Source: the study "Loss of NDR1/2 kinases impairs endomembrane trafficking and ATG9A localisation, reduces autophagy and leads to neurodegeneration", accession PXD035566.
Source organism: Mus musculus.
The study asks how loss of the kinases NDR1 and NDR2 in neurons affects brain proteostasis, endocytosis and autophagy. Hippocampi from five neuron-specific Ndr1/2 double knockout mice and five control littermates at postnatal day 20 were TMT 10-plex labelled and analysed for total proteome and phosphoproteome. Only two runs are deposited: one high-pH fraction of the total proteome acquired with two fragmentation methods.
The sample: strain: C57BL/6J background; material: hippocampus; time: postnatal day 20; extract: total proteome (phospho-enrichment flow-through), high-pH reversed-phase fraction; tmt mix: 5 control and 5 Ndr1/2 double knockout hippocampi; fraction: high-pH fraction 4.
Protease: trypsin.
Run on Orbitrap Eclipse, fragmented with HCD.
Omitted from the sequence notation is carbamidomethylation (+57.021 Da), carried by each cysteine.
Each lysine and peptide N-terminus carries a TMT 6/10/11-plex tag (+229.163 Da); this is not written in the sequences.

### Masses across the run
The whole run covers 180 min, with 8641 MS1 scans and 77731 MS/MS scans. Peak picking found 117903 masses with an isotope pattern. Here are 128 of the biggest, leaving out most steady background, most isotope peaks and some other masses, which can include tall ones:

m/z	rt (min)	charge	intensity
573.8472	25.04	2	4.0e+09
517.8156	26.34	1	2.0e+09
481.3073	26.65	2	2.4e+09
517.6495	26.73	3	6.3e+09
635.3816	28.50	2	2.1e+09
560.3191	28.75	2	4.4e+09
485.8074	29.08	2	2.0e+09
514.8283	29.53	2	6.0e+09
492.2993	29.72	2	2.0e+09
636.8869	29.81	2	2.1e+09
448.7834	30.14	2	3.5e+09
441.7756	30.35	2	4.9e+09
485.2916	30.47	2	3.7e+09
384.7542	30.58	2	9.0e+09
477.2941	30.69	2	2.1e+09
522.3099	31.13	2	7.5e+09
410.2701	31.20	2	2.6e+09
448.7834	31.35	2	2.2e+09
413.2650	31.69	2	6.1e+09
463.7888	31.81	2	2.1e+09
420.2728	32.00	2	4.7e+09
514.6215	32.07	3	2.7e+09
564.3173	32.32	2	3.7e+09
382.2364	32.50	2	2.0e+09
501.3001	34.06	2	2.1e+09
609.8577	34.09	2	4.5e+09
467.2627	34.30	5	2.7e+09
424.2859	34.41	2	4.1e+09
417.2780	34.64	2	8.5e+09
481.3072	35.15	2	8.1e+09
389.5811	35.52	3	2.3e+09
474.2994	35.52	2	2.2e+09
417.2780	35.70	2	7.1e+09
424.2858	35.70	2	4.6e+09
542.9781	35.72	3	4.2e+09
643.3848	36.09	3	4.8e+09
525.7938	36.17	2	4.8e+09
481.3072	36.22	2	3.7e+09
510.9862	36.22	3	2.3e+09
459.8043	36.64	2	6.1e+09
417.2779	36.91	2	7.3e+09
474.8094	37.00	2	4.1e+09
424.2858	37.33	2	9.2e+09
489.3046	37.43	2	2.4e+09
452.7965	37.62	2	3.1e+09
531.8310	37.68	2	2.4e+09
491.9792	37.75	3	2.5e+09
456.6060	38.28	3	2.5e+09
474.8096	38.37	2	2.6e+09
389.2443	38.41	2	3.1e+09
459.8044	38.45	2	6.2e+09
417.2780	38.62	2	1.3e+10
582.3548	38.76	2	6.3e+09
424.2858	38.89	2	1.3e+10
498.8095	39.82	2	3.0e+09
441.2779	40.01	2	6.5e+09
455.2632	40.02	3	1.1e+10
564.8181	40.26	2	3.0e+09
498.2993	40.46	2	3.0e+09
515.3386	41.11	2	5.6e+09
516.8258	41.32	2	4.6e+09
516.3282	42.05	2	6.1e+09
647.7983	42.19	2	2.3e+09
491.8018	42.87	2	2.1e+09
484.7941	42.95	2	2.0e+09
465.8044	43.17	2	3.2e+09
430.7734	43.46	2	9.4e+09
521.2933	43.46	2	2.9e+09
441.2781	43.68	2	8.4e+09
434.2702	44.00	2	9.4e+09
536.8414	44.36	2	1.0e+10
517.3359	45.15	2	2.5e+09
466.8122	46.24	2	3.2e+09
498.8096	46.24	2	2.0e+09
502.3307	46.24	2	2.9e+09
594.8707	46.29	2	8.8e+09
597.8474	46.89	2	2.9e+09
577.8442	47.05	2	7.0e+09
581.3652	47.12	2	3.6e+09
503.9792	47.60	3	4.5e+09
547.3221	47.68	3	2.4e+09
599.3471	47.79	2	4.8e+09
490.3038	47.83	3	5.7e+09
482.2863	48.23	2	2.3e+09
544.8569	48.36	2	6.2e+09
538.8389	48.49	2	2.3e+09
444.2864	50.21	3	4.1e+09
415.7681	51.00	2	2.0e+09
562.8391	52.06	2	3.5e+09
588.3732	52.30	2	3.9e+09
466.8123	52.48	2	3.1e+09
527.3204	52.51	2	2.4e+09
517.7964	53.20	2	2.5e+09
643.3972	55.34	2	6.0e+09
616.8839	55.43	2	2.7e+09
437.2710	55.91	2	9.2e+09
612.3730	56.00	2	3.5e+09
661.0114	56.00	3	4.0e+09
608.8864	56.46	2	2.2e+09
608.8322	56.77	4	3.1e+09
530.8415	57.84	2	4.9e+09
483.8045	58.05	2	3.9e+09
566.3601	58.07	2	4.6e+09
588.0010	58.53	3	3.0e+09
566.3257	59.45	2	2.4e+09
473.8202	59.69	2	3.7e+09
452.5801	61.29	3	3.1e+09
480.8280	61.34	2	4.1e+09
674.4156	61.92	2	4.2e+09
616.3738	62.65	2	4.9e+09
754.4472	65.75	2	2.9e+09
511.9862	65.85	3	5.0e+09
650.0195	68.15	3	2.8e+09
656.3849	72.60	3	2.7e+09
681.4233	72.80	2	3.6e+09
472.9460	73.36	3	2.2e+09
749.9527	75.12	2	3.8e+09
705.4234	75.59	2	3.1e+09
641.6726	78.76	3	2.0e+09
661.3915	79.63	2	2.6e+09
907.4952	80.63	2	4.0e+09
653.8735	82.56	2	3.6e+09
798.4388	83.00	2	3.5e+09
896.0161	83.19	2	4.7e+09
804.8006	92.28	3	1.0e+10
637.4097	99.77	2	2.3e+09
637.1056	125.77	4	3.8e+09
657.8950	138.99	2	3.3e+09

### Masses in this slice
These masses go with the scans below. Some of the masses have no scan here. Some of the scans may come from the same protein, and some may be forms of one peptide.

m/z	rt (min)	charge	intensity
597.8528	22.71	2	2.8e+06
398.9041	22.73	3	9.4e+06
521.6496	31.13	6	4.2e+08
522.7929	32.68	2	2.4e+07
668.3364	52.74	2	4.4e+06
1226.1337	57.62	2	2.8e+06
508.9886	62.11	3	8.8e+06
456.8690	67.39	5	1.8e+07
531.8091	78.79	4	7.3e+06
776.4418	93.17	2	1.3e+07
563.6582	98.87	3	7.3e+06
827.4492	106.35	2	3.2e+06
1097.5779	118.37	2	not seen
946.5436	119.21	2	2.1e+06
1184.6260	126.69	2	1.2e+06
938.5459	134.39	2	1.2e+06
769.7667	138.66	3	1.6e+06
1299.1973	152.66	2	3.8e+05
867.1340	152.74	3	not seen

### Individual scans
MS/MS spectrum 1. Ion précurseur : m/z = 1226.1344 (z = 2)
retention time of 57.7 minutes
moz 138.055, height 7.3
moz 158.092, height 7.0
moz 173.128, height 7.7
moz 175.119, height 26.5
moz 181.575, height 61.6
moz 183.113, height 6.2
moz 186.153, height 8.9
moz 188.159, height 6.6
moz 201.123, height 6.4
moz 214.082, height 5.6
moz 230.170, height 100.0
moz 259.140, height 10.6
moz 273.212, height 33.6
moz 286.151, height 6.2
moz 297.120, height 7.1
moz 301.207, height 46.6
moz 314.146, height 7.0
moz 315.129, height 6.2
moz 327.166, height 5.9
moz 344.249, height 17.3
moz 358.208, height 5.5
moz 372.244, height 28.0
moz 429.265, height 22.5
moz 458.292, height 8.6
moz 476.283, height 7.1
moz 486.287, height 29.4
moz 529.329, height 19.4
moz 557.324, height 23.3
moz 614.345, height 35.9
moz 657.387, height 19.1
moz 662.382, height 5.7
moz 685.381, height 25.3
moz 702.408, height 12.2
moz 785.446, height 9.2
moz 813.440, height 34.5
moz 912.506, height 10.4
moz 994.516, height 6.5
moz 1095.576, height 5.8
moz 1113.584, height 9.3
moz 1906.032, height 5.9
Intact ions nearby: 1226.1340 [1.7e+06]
ID: AAGGAGAQVGGSISSGSSASSVTVTR
Confidence: confident
Lower-ranked matches: none in contention
Source protein: Prelamin-A/C (Lmna, P48678)
Matched peaks: 158.09: y1-NH3; 173.13: int SI-CO; 175.12: y1; 183.11: int SI-H2O; 201.12: int SI; 230.17: intact tag; 259.14: y2-NH3; 273.21: a1; 301.21: b1; 344.25: a2; 358.21: y3-NH3; 372.24: b2; 429.27: b3; 458.29: a4; 476.28: y4; 486.29: b4; 529.33: a5; 557.32: b5; 614.35: b6; 657.39: a7; 662.38: y6; 685.38: b7; 785.45: a8; 813.44: b8; 912.51: b9; 994.52: y10; 1095.58: b12-H2O; 1113.58: b12

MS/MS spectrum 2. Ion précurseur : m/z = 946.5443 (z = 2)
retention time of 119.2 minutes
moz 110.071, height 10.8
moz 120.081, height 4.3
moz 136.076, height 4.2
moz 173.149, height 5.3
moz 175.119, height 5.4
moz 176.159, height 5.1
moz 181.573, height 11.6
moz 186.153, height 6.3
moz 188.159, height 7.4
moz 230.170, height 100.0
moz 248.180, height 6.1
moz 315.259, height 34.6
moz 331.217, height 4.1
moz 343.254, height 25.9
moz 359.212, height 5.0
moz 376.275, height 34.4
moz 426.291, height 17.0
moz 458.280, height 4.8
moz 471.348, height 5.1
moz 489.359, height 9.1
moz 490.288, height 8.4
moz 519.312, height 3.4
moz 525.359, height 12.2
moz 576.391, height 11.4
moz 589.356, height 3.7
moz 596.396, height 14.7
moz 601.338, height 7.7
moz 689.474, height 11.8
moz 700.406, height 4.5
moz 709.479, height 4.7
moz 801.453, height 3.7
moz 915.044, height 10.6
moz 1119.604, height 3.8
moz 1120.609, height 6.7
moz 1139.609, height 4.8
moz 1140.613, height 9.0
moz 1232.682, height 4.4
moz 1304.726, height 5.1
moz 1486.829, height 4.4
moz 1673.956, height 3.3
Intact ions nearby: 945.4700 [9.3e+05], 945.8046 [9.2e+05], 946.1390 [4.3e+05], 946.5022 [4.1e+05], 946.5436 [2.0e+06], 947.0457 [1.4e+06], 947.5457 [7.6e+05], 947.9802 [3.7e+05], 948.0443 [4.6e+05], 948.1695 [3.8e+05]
ID: IM(ox)VALGEEDLSIK
Confidence: confident
Lower-ranked matches: none in contention
Source protein: [Pyruvate dehydrogenase (acetyl-transferring)] kinase isozyme 2, mitochondrial (Pdk2, Q9JK42)
Matched peaks: 230.17: intact tag; 315.26: a1; 343.25: b1; 376.28: y1; 426.29: b2-CH4SO; 471.35: y2-H2O; 489.36: y2; 490.29: b2; 525.36: b3-CH4SO; 576.39: y3; 589.36: b3; 596.40: b4-CH4SO; 689.47: y4; 709.48: b5-CH4SO; 1119.60: y8; 1139.61: b9-CH4SO; 1232.68: y9

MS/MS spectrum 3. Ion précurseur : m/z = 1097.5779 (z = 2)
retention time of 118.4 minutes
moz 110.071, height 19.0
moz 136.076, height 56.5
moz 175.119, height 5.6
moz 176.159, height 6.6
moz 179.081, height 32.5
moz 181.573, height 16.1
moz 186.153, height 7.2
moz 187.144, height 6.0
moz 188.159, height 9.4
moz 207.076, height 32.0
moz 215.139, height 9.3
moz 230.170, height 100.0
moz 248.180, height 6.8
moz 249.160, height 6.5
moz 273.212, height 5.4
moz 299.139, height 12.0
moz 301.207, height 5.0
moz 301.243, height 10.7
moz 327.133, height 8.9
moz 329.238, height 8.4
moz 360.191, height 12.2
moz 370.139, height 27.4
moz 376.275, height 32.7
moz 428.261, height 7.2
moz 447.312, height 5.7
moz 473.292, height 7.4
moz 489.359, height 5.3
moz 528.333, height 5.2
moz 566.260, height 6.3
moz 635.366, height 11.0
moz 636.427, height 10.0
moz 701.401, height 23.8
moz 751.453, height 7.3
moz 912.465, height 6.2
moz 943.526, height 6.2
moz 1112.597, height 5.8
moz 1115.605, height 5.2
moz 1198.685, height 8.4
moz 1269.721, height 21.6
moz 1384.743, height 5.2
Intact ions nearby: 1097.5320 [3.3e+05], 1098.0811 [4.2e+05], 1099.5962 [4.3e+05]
ID: VSGIDLEPTIDMSCAK
Confidence: probable
Lower-ranked matches: none in contention
Source protein: Prolyl 3-hydroxylase OGFOD1 (Ogfod1, Q3U0K8)
Matched peaks: 230.17: intact tag; 301.24: a1; 329.24: b1; 376.28: y1; 447.31: y2; 473.29: b3; 701.40: b5; 943.53: b7

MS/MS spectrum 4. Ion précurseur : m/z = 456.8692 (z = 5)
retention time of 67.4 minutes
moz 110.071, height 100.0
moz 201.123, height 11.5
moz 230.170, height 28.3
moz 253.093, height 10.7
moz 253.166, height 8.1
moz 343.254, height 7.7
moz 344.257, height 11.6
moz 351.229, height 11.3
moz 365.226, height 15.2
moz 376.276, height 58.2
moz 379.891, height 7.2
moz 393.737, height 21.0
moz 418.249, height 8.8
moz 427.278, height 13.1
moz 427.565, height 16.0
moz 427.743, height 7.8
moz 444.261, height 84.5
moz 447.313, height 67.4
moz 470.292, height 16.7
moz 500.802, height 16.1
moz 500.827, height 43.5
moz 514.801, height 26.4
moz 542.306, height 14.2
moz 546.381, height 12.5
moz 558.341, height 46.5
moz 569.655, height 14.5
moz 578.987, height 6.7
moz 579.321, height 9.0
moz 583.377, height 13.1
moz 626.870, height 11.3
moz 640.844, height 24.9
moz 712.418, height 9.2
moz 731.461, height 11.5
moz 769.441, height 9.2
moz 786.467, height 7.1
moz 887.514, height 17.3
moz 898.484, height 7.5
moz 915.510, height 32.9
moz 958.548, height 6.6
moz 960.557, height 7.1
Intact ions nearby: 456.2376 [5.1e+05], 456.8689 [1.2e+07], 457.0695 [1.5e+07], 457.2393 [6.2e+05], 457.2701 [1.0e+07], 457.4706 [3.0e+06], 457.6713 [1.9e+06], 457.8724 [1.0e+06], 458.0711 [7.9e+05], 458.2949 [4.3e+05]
ID: RTLEGELHDLRGQVAK
Confidence: confident
Lower-ranked matches: none in contention
Source protein: Prelamin-A/C (Lmna, P48678)
Matched peaks: 110.07: imm. H; 230.17: intact tag; 253.09: int HD; 365.23: b4 2+; 376.28: y1; 393.74: b5 2+; 418.25: y9 3+; 427.57: b9 3+; 447.31: y2; 470.29: b2-NH3; 500.83: y7 2+; 514.80: b7 2+; 546.38: y3; 558.34: y8 2+; 578.99: b13 3+; 579.32: b13 3+ isotope; 583.38: b3-NH3; 626.87: y9 2+; 640.84: b9 2+; 712.42: b4-NH3; 731.46: y5; 769.44: b5-NH3; 786.47: b5; 887.51: a6; 898.48: b6-NH3; 915.51: b6

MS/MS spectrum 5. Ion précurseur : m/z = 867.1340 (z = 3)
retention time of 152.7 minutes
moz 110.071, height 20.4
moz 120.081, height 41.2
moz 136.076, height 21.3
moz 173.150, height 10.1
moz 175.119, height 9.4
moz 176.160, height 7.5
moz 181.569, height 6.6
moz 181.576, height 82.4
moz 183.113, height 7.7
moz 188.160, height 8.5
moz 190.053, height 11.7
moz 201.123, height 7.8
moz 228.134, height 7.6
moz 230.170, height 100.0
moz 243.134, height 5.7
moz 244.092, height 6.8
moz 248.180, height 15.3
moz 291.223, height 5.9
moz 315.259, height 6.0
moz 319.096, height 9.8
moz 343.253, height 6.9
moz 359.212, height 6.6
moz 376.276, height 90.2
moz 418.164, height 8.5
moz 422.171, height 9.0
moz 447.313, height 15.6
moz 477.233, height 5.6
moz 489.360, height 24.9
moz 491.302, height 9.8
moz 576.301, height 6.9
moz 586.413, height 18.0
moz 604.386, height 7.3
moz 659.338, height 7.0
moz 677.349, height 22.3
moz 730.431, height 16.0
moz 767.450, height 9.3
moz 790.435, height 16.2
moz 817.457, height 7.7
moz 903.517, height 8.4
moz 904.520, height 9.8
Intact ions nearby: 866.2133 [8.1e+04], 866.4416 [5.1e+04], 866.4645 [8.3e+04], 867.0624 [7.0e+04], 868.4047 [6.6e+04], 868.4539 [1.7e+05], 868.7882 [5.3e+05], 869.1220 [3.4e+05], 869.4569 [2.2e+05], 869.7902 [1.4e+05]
ID: CSVTLLNETDILNQYLDK via the M+2 peak
Confidence: probable
Lower-ranked matches: none in contention
Source protein: Metastasis-associated protein MTA2 (Mta2, Q9R190)
Matched peaks: 136.08: imm. Y; 230.17: intact tag; 376.28: y1; 477.23: b2; 491.30: y2; 576.30: b3; 604.39: y3; 659.34: b4-H2O; 677.35: b4; 767.45: y4; 790.44: b5; 903.52: b6; 904.52: b6 isotope

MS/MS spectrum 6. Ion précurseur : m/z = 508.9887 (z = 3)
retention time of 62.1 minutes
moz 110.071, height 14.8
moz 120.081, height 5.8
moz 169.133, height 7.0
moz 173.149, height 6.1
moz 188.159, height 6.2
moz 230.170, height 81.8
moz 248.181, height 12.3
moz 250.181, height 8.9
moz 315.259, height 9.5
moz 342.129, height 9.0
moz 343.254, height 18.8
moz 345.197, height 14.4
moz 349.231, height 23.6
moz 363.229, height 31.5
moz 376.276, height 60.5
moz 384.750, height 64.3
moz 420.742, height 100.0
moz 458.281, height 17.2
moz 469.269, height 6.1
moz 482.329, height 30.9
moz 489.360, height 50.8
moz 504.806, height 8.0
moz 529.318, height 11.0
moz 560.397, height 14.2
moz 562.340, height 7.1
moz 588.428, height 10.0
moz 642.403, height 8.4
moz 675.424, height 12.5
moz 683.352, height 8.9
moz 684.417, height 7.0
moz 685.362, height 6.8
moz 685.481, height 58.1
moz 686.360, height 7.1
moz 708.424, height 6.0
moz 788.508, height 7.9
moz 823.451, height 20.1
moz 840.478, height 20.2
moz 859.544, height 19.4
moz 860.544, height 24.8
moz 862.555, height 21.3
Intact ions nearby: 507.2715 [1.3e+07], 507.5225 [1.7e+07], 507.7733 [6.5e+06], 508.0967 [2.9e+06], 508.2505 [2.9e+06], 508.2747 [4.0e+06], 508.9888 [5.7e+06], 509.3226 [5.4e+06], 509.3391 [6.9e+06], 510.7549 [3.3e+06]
ID: LRPEDPVLK
Confidence: confident
Lower-ranked matches: none in contention
Source protein: Gem-associated protein 5 (Gemin5, Q8BX17)
Matched peaks: 230.17: intact tag; 250.18: b2 2+; 315.26: a1; 342.13: int PED; 343.25: b1; 363.23: b4 2+; 376.28: y1; 420.74: b5 2+; 469.27: b6 2+; 482.33: b2-NH3; 489.36: y2; 588.43: y3; 685.48: y4; 708.42: b4-NH3; 823.45: b5-NH3; 840.48: b5

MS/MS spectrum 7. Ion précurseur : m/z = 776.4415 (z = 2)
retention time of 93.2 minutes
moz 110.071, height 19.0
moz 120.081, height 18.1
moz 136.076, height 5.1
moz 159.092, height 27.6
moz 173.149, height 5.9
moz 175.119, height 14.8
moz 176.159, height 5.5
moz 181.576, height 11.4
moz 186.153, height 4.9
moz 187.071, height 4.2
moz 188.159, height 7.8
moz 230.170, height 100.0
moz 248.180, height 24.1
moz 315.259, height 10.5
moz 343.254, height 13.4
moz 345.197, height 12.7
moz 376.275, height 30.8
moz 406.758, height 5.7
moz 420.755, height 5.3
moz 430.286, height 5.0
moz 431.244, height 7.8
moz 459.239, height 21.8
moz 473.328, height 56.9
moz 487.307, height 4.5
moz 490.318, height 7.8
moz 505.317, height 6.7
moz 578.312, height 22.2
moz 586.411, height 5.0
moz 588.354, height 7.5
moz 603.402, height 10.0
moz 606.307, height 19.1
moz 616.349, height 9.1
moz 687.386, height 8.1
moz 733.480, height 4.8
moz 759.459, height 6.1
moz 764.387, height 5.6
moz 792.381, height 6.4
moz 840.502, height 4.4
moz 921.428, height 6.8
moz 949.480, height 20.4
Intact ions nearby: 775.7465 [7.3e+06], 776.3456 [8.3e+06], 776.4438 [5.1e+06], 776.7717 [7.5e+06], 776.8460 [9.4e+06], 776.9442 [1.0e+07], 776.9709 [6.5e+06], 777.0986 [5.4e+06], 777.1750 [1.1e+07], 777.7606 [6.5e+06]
ID: LSGEAFDINK
Confidence: confident
Lower-ranked matches: none in contention
Source protein: Gem-associated protein 5 (Gemin5, Q8BX17)
Matched peaks: 120.08: imm. F; 230.17: intact tag; 315.26: a1; 343.25: b1; 376.28: y1; 430.29: b2; 487.31: b3; 490.32: y2; 588.35: a4; 603.40: y3; 616.35: b4; 687.39: b5; 949.48: b7

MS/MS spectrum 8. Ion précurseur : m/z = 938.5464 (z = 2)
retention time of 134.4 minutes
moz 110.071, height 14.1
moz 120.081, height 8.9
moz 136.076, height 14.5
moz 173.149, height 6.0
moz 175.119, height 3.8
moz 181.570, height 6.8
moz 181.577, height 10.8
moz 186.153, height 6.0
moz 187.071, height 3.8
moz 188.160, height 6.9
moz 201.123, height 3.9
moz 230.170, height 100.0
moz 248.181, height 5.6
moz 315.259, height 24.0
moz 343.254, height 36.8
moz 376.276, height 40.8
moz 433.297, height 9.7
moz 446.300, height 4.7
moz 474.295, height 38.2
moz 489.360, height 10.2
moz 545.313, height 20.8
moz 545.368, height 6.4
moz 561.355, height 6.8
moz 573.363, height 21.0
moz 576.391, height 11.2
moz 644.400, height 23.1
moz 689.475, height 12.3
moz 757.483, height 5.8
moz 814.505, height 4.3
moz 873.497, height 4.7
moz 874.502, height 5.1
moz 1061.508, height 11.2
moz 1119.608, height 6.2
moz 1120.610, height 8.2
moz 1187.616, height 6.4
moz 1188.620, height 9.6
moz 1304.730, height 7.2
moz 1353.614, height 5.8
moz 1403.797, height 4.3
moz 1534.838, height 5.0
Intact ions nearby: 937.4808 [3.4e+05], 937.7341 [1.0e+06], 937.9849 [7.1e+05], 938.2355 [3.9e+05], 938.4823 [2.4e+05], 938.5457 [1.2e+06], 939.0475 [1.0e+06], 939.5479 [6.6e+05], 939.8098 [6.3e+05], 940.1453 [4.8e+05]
Compared with scan 2, this peptide measures about 16.00 Da lighter. Shared peaks include that scan's b1, y1, y2, y3, y4 and y8. Shifted by that mass: that scan's b2 to 474.30, b3 to 573.36.
ID: IMVALGEEDLSIK
Confidence: confident
Lower-ranked matches: none in contention
Source protein: [Pyruvate dehydrogenase (acetyl-transferring)] kinase isozyme 2, mitochondrial (Pdk2, Q9JK42)
Matched peaks: 187.07: int GE; 201.12: int LS; 230.17: intact tag; 315.26: a1; 343.25: b1; 376.28: y1; 446.30: a2; 474.30: b2; 489.36: y2; 545.37: a3; 573.36: b3; 576.39: y3; 644.40: b4; 689.48: y4; 757.48: b5; 814.51: b6; 1119.61: y8; 1120.61: y8 isotope; 1187.62: b9

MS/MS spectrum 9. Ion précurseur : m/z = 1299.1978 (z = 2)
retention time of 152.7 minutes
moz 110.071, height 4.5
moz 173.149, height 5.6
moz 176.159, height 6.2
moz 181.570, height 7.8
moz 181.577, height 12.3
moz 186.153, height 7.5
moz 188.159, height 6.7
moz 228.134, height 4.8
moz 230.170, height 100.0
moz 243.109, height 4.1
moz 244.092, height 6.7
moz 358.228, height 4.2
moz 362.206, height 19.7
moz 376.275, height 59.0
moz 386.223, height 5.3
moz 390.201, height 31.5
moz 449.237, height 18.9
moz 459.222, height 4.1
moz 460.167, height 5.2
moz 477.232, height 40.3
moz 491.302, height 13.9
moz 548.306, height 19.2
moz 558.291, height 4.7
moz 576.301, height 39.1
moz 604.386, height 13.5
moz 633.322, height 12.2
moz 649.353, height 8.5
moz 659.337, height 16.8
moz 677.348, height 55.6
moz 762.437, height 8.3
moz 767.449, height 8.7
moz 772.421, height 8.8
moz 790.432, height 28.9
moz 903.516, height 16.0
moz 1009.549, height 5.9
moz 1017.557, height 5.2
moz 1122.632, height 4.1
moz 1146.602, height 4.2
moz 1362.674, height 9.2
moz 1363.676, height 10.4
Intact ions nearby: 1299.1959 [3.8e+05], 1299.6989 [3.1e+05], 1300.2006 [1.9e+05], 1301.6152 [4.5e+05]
ID: CSVTLLNETDILNQYLDK
Confidence: confident
Lower-ranked matches: none in contention
Source protein: Metastasis-associated protein MTA2 (Mta2, Q9R190)
Matched peaks: 228.13: int LN; 230.17: intact tag; 243.11: int NQ; 244.09: int NE; 362.21: a1; 376.28: y1; 390.20: b1; 449.24: a2; 459.22: b2-H2O; 460.17: int NETD; 477.23: b2; 491.30: y2; 548.31: a3; 558.29: b3-H2O; 576.30: b3; 604.39: y3; 649.35: a4; 659.34: b4-H2O; 677.35: b4; 762.44: a5; 767.45: y4; 772.42: b5-H2O; 790.43: b5; 903.52: b6; 1009.55: y6; 1017.56: b7; 1122.63: y7; 1146.60: b8; 1362.67: b10; 1363.68: b10 isotope

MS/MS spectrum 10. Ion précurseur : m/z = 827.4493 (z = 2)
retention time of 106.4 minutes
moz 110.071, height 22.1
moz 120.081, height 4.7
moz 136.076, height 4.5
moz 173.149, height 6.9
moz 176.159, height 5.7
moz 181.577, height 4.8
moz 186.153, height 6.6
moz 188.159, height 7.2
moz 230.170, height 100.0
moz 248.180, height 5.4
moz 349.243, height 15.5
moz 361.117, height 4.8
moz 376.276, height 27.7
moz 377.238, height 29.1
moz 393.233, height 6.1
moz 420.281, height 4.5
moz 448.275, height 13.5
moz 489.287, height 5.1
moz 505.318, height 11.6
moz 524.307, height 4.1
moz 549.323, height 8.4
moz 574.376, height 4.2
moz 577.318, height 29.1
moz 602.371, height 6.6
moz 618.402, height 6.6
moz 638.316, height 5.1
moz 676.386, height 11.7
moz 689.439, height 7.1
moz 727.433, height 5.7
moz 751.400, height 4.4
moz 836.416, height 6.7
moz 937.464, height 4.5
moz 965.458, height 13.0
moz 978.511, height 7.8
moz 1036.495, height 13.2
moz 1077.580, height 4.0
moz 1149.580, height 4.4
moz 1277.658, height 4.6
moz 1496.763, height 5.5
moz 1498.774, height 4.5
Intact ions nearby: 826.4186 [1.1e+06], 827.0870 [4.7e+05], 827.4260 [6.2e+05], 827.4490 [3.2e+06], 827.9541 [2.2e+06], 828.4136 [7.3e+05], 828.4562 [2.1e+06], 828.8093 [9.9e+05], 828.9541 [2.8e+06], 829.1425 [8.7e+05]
ID: FAEVCEALEK
Confidence: confident
Lower-ranked matches: none in contention
Source protein: Prolyl 3-hydroxylase OGFOD1 (Ogfod1, Q3U0K8)
Matched peaks: 120.08: imm. F; 230.17: intact tag; 349.24: a1; 361.12: int CEA; 376.28: y1; 377.24: b1; 420.28: a2; 448.28: b2; 505.32: y2; 549.32: a3; 577.32: b3; 618.40: y3; 676.39: b4; 689.44: y4; 836.42: b5; 937.46: a6; 965.46: b6; 978.51: y6; 1036.50: b7; 1077.58: y7; 1149.58: b8; 1277.66: y9

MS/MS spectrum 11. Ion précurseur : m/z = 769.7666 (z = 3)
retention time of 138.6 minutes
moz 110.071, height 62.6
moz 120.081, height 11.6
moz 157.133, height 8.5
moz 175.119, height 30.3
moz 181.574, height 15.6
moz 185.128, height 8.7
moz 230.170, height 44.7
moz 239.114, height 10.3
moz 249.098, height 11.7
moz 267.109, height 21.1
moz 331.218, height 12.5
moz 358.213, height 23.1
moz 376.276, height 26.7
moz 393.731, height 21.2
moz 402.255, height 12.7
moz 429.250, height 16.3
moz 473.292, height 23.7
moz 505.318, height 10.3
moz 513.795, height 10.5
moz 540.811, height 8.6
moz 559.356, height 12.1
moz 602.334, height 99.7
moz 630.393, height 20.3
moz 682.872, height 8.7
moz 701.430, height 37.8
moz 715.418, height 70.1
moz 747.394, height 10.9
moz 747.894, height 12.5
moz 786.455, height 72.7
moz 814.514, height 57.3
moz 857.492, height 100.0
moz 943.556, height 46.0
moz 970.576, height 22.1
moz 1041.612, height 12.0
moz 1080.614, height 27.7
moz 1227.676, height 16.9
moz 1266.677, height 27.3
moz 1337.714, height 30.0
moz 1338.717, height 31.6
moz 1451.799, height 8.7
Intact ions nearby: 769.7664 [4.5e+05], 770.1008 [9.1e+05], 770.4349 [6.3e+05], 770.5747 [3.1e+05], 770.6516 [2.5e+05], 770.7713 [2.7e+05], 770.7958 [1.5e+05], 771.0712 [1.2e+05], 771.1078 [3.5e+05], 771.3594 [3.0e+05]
ID: TAAELAAIAGEHELAASLALR
Confidence: confident
Lower-ranked matches: none in contention
Source protein: Gem-associated protein 5 (Gemin5, Q8BX17)
Matched peaks: 110.07: imm. H; 157.13: int LA-CO; 175.12: y1; 185.13: int LA; 230.17: intact tag; 239.11: int EH-CO; 249.10: int EH-H2O; 267.11: int EH; 331.22: b1; 402.26: b2; 473.29: b3; 540.81: y10 2+; 559.36: y5; 602.33: b4; 630.39: y6; 682.87: b12 2+; 701.43: y7; 715.42: b5; 747.39: b13 2+; 747.89: b13 2+ isotope; 786.46: b6; 814.51: y8; 857.49: b7; 943.56: y9; 970.58: b8; 1041.61: b9; 1080.61: y10; 1227.68: b11; 1266.68: y12; 1337.71: y13; 1338.72: y13 isotope

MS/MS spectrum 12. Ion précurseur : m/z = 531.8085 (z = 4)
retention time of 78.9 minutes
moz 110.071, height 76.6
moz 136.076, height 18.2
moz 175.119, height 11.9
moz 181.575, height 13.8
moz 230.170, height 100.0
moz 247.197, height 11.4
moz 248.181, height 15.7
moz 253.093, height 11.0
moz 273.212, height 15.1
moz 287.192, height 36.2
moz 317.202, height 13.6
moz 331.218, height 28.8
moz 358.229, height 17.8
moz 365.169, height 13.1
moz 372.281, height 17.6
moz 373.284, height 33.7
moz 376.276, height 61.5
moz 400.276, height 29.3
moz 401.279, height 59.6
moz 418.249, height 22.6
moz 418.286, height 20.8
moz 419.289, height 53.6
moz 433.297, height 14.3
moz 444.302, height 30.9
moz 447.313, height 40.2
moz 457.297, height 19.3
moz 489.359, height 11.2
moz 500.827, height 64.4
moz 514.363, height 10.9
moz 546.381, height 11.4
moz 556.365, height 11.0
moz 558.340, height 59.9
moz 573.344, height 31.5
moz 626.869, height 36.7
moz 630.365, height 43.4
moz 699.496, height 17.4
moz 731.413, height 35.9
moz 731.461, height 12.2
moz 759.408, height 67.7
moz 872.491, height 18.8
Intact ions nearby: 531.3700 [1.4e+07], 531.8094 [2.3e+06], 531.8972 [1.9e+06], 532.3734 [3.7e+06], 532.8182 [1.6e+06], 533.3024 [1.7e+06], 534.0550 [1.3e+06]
Against scan 4, the neutral mass is about 156.10 Da lighter. Shared peaks include scan 4's y1, y2, y3, y5, y7 2+, y8 2+, y9 2+ and y9 3+. Moved by the same mass: scan 4's b5 to 630.37 (b4 here), b6 to 759.41 (b5 here).
ID: TLEGELHDLRGQVAK
Confidence: confident
Lower-ranked matches: none in contention
Source protein: Prelamin-A/C (Lmna, P48678)
Matched peaks: 110.07: imm. H; 230.17: intact tag; 253.09: int HD; 331.22: b1; 376.28: y1; 418.25: y9 3+; 444.30: b2; 447.31: y2; 500.83: y7 2+; 546.38: y3; 558.34: y8 2+; 573.34: b3; 626.87: y9 2+; 630.37: b4; 731.41: a5; 731.46: y5; 759.41: b5; 872.49: b6

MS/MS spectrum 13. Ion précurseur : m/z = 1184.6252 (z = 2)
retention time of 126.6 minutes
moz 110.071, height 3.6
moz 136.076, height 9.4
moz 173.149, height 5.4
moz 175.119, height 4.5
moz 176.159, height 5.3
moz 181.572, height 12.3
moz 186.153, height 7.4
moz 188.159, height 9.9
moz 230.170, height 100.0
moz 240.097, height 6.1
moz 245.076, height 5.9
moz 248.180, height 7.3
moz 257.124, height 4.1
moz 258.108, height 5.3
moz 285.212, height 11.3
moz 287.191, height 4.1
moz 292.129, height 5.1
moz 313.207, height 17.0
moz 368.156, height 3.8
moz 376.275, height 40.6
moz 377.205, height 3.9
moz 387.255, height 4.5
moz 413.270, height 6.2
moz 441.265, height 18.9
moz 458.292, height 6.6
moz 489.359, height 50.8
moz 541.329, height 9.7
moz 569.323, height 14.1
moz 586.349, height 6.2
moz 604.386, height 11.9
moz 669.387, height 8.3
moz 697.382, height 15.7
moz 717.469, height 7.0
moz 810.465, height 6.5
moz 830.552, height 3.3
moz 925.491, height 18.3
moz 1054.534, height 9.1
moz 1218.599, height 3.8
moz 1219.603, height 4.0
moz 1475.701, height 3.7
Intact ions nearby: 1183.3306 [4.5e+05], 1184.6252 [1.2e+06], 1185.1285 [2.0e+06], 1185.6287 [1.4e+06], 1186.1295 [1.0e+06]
ID: M(ox)QQQLDEYQELLDIK
Confidence: probable
Lower-ranked matches: none in contention
Source protein: Prelamin-A/C (Lmna, P48678)
Matched peaks: 136.08: imm. Y; 230.17: intact tag; 376.28: y1; 377.21: b1; 441.27: b2-CH4SO; 489.36: y2; 569.32: b3-CH4SO; 604.39: y3; 697.38: b4-CH4SO; 717.47: y4; 810.47: b5-CH4SO; 830.55: y5; 925.49: b6-CH4SO; 1054.53: b7-CH4SO

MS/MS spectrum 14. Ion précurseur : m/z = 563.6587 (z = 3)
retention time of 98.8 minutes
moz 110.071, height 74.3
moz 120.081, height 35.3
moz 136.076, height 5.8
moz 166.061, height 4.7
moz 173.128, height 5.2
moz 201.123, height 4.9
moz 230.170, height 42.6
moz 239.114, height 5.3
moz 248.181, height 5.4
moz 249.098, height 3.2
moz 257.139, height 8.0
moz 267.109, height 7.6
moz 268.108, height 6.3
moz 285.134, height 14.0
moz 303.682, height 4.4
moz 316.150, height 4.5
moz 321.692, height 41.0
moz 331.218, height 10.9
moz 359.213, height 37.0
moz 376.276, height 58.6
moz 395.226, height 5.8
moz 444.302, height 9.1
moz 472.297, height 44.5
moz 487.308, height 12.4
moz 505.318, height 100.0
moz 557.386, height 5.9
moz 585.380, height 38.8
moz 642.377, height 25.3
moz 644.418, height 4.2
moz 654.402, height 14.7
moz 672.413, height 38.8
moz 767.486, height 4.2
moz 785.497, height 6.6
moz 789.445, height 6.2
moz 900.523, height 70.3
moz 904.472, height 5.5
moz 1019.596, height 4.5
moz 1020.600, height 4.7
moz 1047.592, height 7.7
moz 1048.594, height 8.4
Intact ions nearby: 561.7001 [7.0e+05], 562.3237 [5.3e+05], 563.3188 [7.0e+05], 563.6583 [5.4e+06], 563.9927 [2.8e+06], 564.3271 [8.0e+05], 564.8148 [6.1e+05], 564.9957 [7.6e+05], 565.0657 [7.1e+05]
ID: ELLSLDFHEK
Confidence: confident
Lower-ranked matches: none in contention
Source protein: Prolyl 3-hydroxylase OGFOD1 (Ogfod1, Q3U0K8)
Matched peaks: 110.07: imm. H; 120.08: imm. F; 173.13: int LS-CO; 201.12: int LS; 230.17: intact tag; 239.11: int HE-CO; 249.10: int HE-H2O; 257.14: int FH-CO; 267.11: int HE; 285.13: int FH; 316.15: int SLD; 321.69: y3 2+; 331.22: a1; 359.21: b1; 376.28: y1; 395.23: y4 2+; 444.30: a2; 472.30: b2; 487.31: y2-H2O; 505.32: y2; 557.39: a3; 585.38: b3; 642.38: y3; 644.42: a4; 654.40: b4-H2O; 672.41: b4; 767.49: b5-H2O; 785.50: b5; 789.45: y4; 900.52: b6; 904.47: y5; 1019.60: a7; 1020.60: a7 isotope; 1047.59: b7; 1048.59: b7 isotope

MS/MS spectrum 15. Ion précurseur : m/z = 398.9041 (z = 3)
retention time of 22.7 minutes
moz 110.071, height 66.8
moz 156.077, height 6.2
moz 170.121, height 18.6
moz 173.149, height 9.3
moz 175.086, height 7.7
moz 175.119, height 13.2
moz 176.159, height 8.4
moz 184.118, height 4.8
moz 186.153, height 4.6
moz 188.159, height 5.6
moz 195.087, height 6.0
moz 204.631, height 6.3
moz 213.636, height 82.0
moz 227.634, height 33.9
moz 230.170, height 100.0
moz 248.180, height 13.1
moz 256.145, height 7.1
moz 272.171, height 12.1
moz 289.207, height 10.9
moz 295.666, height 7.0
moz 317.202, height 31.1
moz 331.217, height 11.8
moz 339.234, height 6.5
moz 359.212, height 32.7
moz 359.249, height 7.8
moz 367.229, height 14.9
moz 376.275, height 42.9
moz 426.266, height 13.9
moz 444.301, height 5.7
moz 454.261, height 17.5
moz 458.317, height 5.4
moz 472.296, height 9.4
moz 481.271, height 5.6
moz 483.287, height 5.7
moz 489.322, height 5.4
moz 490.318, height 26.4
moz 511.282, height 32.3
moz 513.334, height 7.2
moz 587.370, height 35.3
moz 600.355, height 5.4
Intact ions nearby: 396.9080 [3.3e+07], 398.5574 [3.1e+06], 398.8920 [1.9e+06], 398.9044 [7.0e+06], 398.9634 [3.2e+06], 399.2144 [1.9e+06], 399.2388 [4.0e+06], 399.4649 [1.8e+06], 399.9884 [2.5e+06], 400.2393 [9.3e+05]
ID: SHGPPNK
Confidence: confident
Lower-ranked matches: none in contention
Source protein: Prolyl 3-hydroxylase OGFOD1 (Ogfod1, Q3U0K8)
Matched peaks: 110.07: imm. H; 195.09: int HG; 227.63: b2 2+; 230.17: intact tag; 256.15: b3 2+; 289.21: a1; 295.67: b4-H2O 2+; 317.20: b1; 359.25: y1-NH3; 376.28: y1; 426.27: a2; 454.26: b2; 483.29: a3; 490.32: y2; 511.28: b3; 587.37: y3

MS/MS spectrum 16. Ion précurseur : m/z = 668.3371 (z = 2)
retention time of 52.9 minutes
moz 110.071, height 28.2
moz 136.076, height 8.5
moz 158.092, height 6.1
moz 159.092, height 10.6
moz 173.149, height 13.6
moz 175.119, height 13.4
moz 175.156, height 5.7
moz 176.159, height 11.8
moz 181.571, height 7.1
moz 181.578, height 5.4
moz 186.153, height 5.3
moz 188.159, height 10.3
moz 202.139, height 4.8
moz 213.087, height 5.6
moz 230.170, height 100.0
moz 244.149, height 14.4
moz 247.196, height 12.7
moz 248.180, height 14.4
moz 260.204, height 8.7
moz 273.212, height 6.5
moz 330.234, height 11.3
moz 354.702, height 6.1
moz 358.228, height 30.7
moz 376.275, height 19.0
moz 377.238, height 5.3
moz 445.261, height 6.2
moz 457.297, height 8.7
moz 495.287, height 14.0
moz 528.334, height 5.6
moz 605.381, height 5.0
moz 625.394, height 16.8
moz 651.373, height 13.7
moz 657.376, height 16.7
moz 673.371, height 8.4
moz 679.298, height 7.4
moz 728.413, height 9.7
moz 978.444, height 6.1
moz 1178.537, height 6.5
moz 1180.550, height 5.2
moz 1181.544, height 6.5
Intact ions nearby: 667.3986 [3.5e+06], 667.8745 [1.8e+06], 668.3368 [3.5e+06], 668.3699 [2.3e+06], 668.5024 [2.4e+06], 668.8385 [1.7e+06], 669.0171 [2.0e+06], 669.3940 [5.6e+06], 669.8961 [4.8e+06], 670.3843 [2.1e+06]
ID: QVAEAWSCR
Confidence: confident
Lower-ranked matches: none in contention
Source protein: Prolyl 3-hydroxylase OGFOD1 (Ogfod1, Q3U0K8)
Matched peaks: 158.09: y1-NH3; 159.09: imm. W; 175.12: y1; 230.17: intact tag; 330.23: a1; 358.23: b1; 457.30: b2; 528.33: b3; 657.38: b4; 679.30: y5; 728.41: b5; 978.44: y8

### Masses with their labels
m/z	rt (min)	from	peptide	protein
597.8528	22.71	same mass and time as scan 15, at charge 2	SHGPPNK	Ogfod1
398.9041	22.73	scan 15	SHGPPNK	Ogfod1
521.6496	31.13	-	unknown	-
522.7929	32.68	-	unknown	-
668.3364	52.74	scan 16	QVAEAWSCR	Ogfod1
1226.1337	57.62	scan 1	AAGGAGAQVGGSISSGSSASSVTVTR	Lmna
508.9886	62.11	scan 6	LRPEDPVLK	Gemin5
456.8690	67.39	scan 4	RTLEGELHDLRGQVAK	Lmna
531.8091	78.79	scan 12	TLEGELHDLRGQVAK	Lmna
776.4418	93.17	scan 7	LSGEAFDINK	Gemin5
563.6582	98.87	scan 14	ELLSLDFHEK	Ogfod1
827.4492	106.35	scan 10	FAEVCEALEK	Ogfod1
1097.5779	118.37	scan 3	VSGIDLEPTIDMSCAK	Ogfod1
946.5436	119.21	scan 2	IM(ox)VALGEEDLSIK	Pdk2
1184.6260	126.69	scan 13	M(ox)QQQLDEYQELLDIK	Lmna
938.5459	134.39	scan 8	IMVALGEEDLSIK	Pdk2
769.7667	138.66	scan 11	TAAELAAIAGEHELAASLALR	Gemin5
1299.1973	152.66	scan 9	CSVTLLNETDILNQYLDK	Mta2
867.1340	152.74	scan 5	CSVTLLNETDILNQYLDK via the M+2 peak	Mta2

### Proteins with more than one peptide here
- Scans 1, 4, 12 and 13: 4 peptides of Prelamin-A/C (Lmna, P48678). These scans cover residues 156-171, 352-366 and 600-625 of its 665 residues.
- Scans 3, 10, 14, 15 and 16: 5 peptides of Prolyl 3-hydroxylase OGFOD1 (Ogfod1, Q3U0K8). These scans cover residues 38-46, 82-91, 130-145, 304-313 and 320-326 of its 545 residues.
- Scans 6, 7 and 11: 3 peptides of Gem-associated protein 5 (Gemin5, Q8BX17). These scans cover residues 515-524, 1014-1022 and 1069-1089 of its 1502 residues.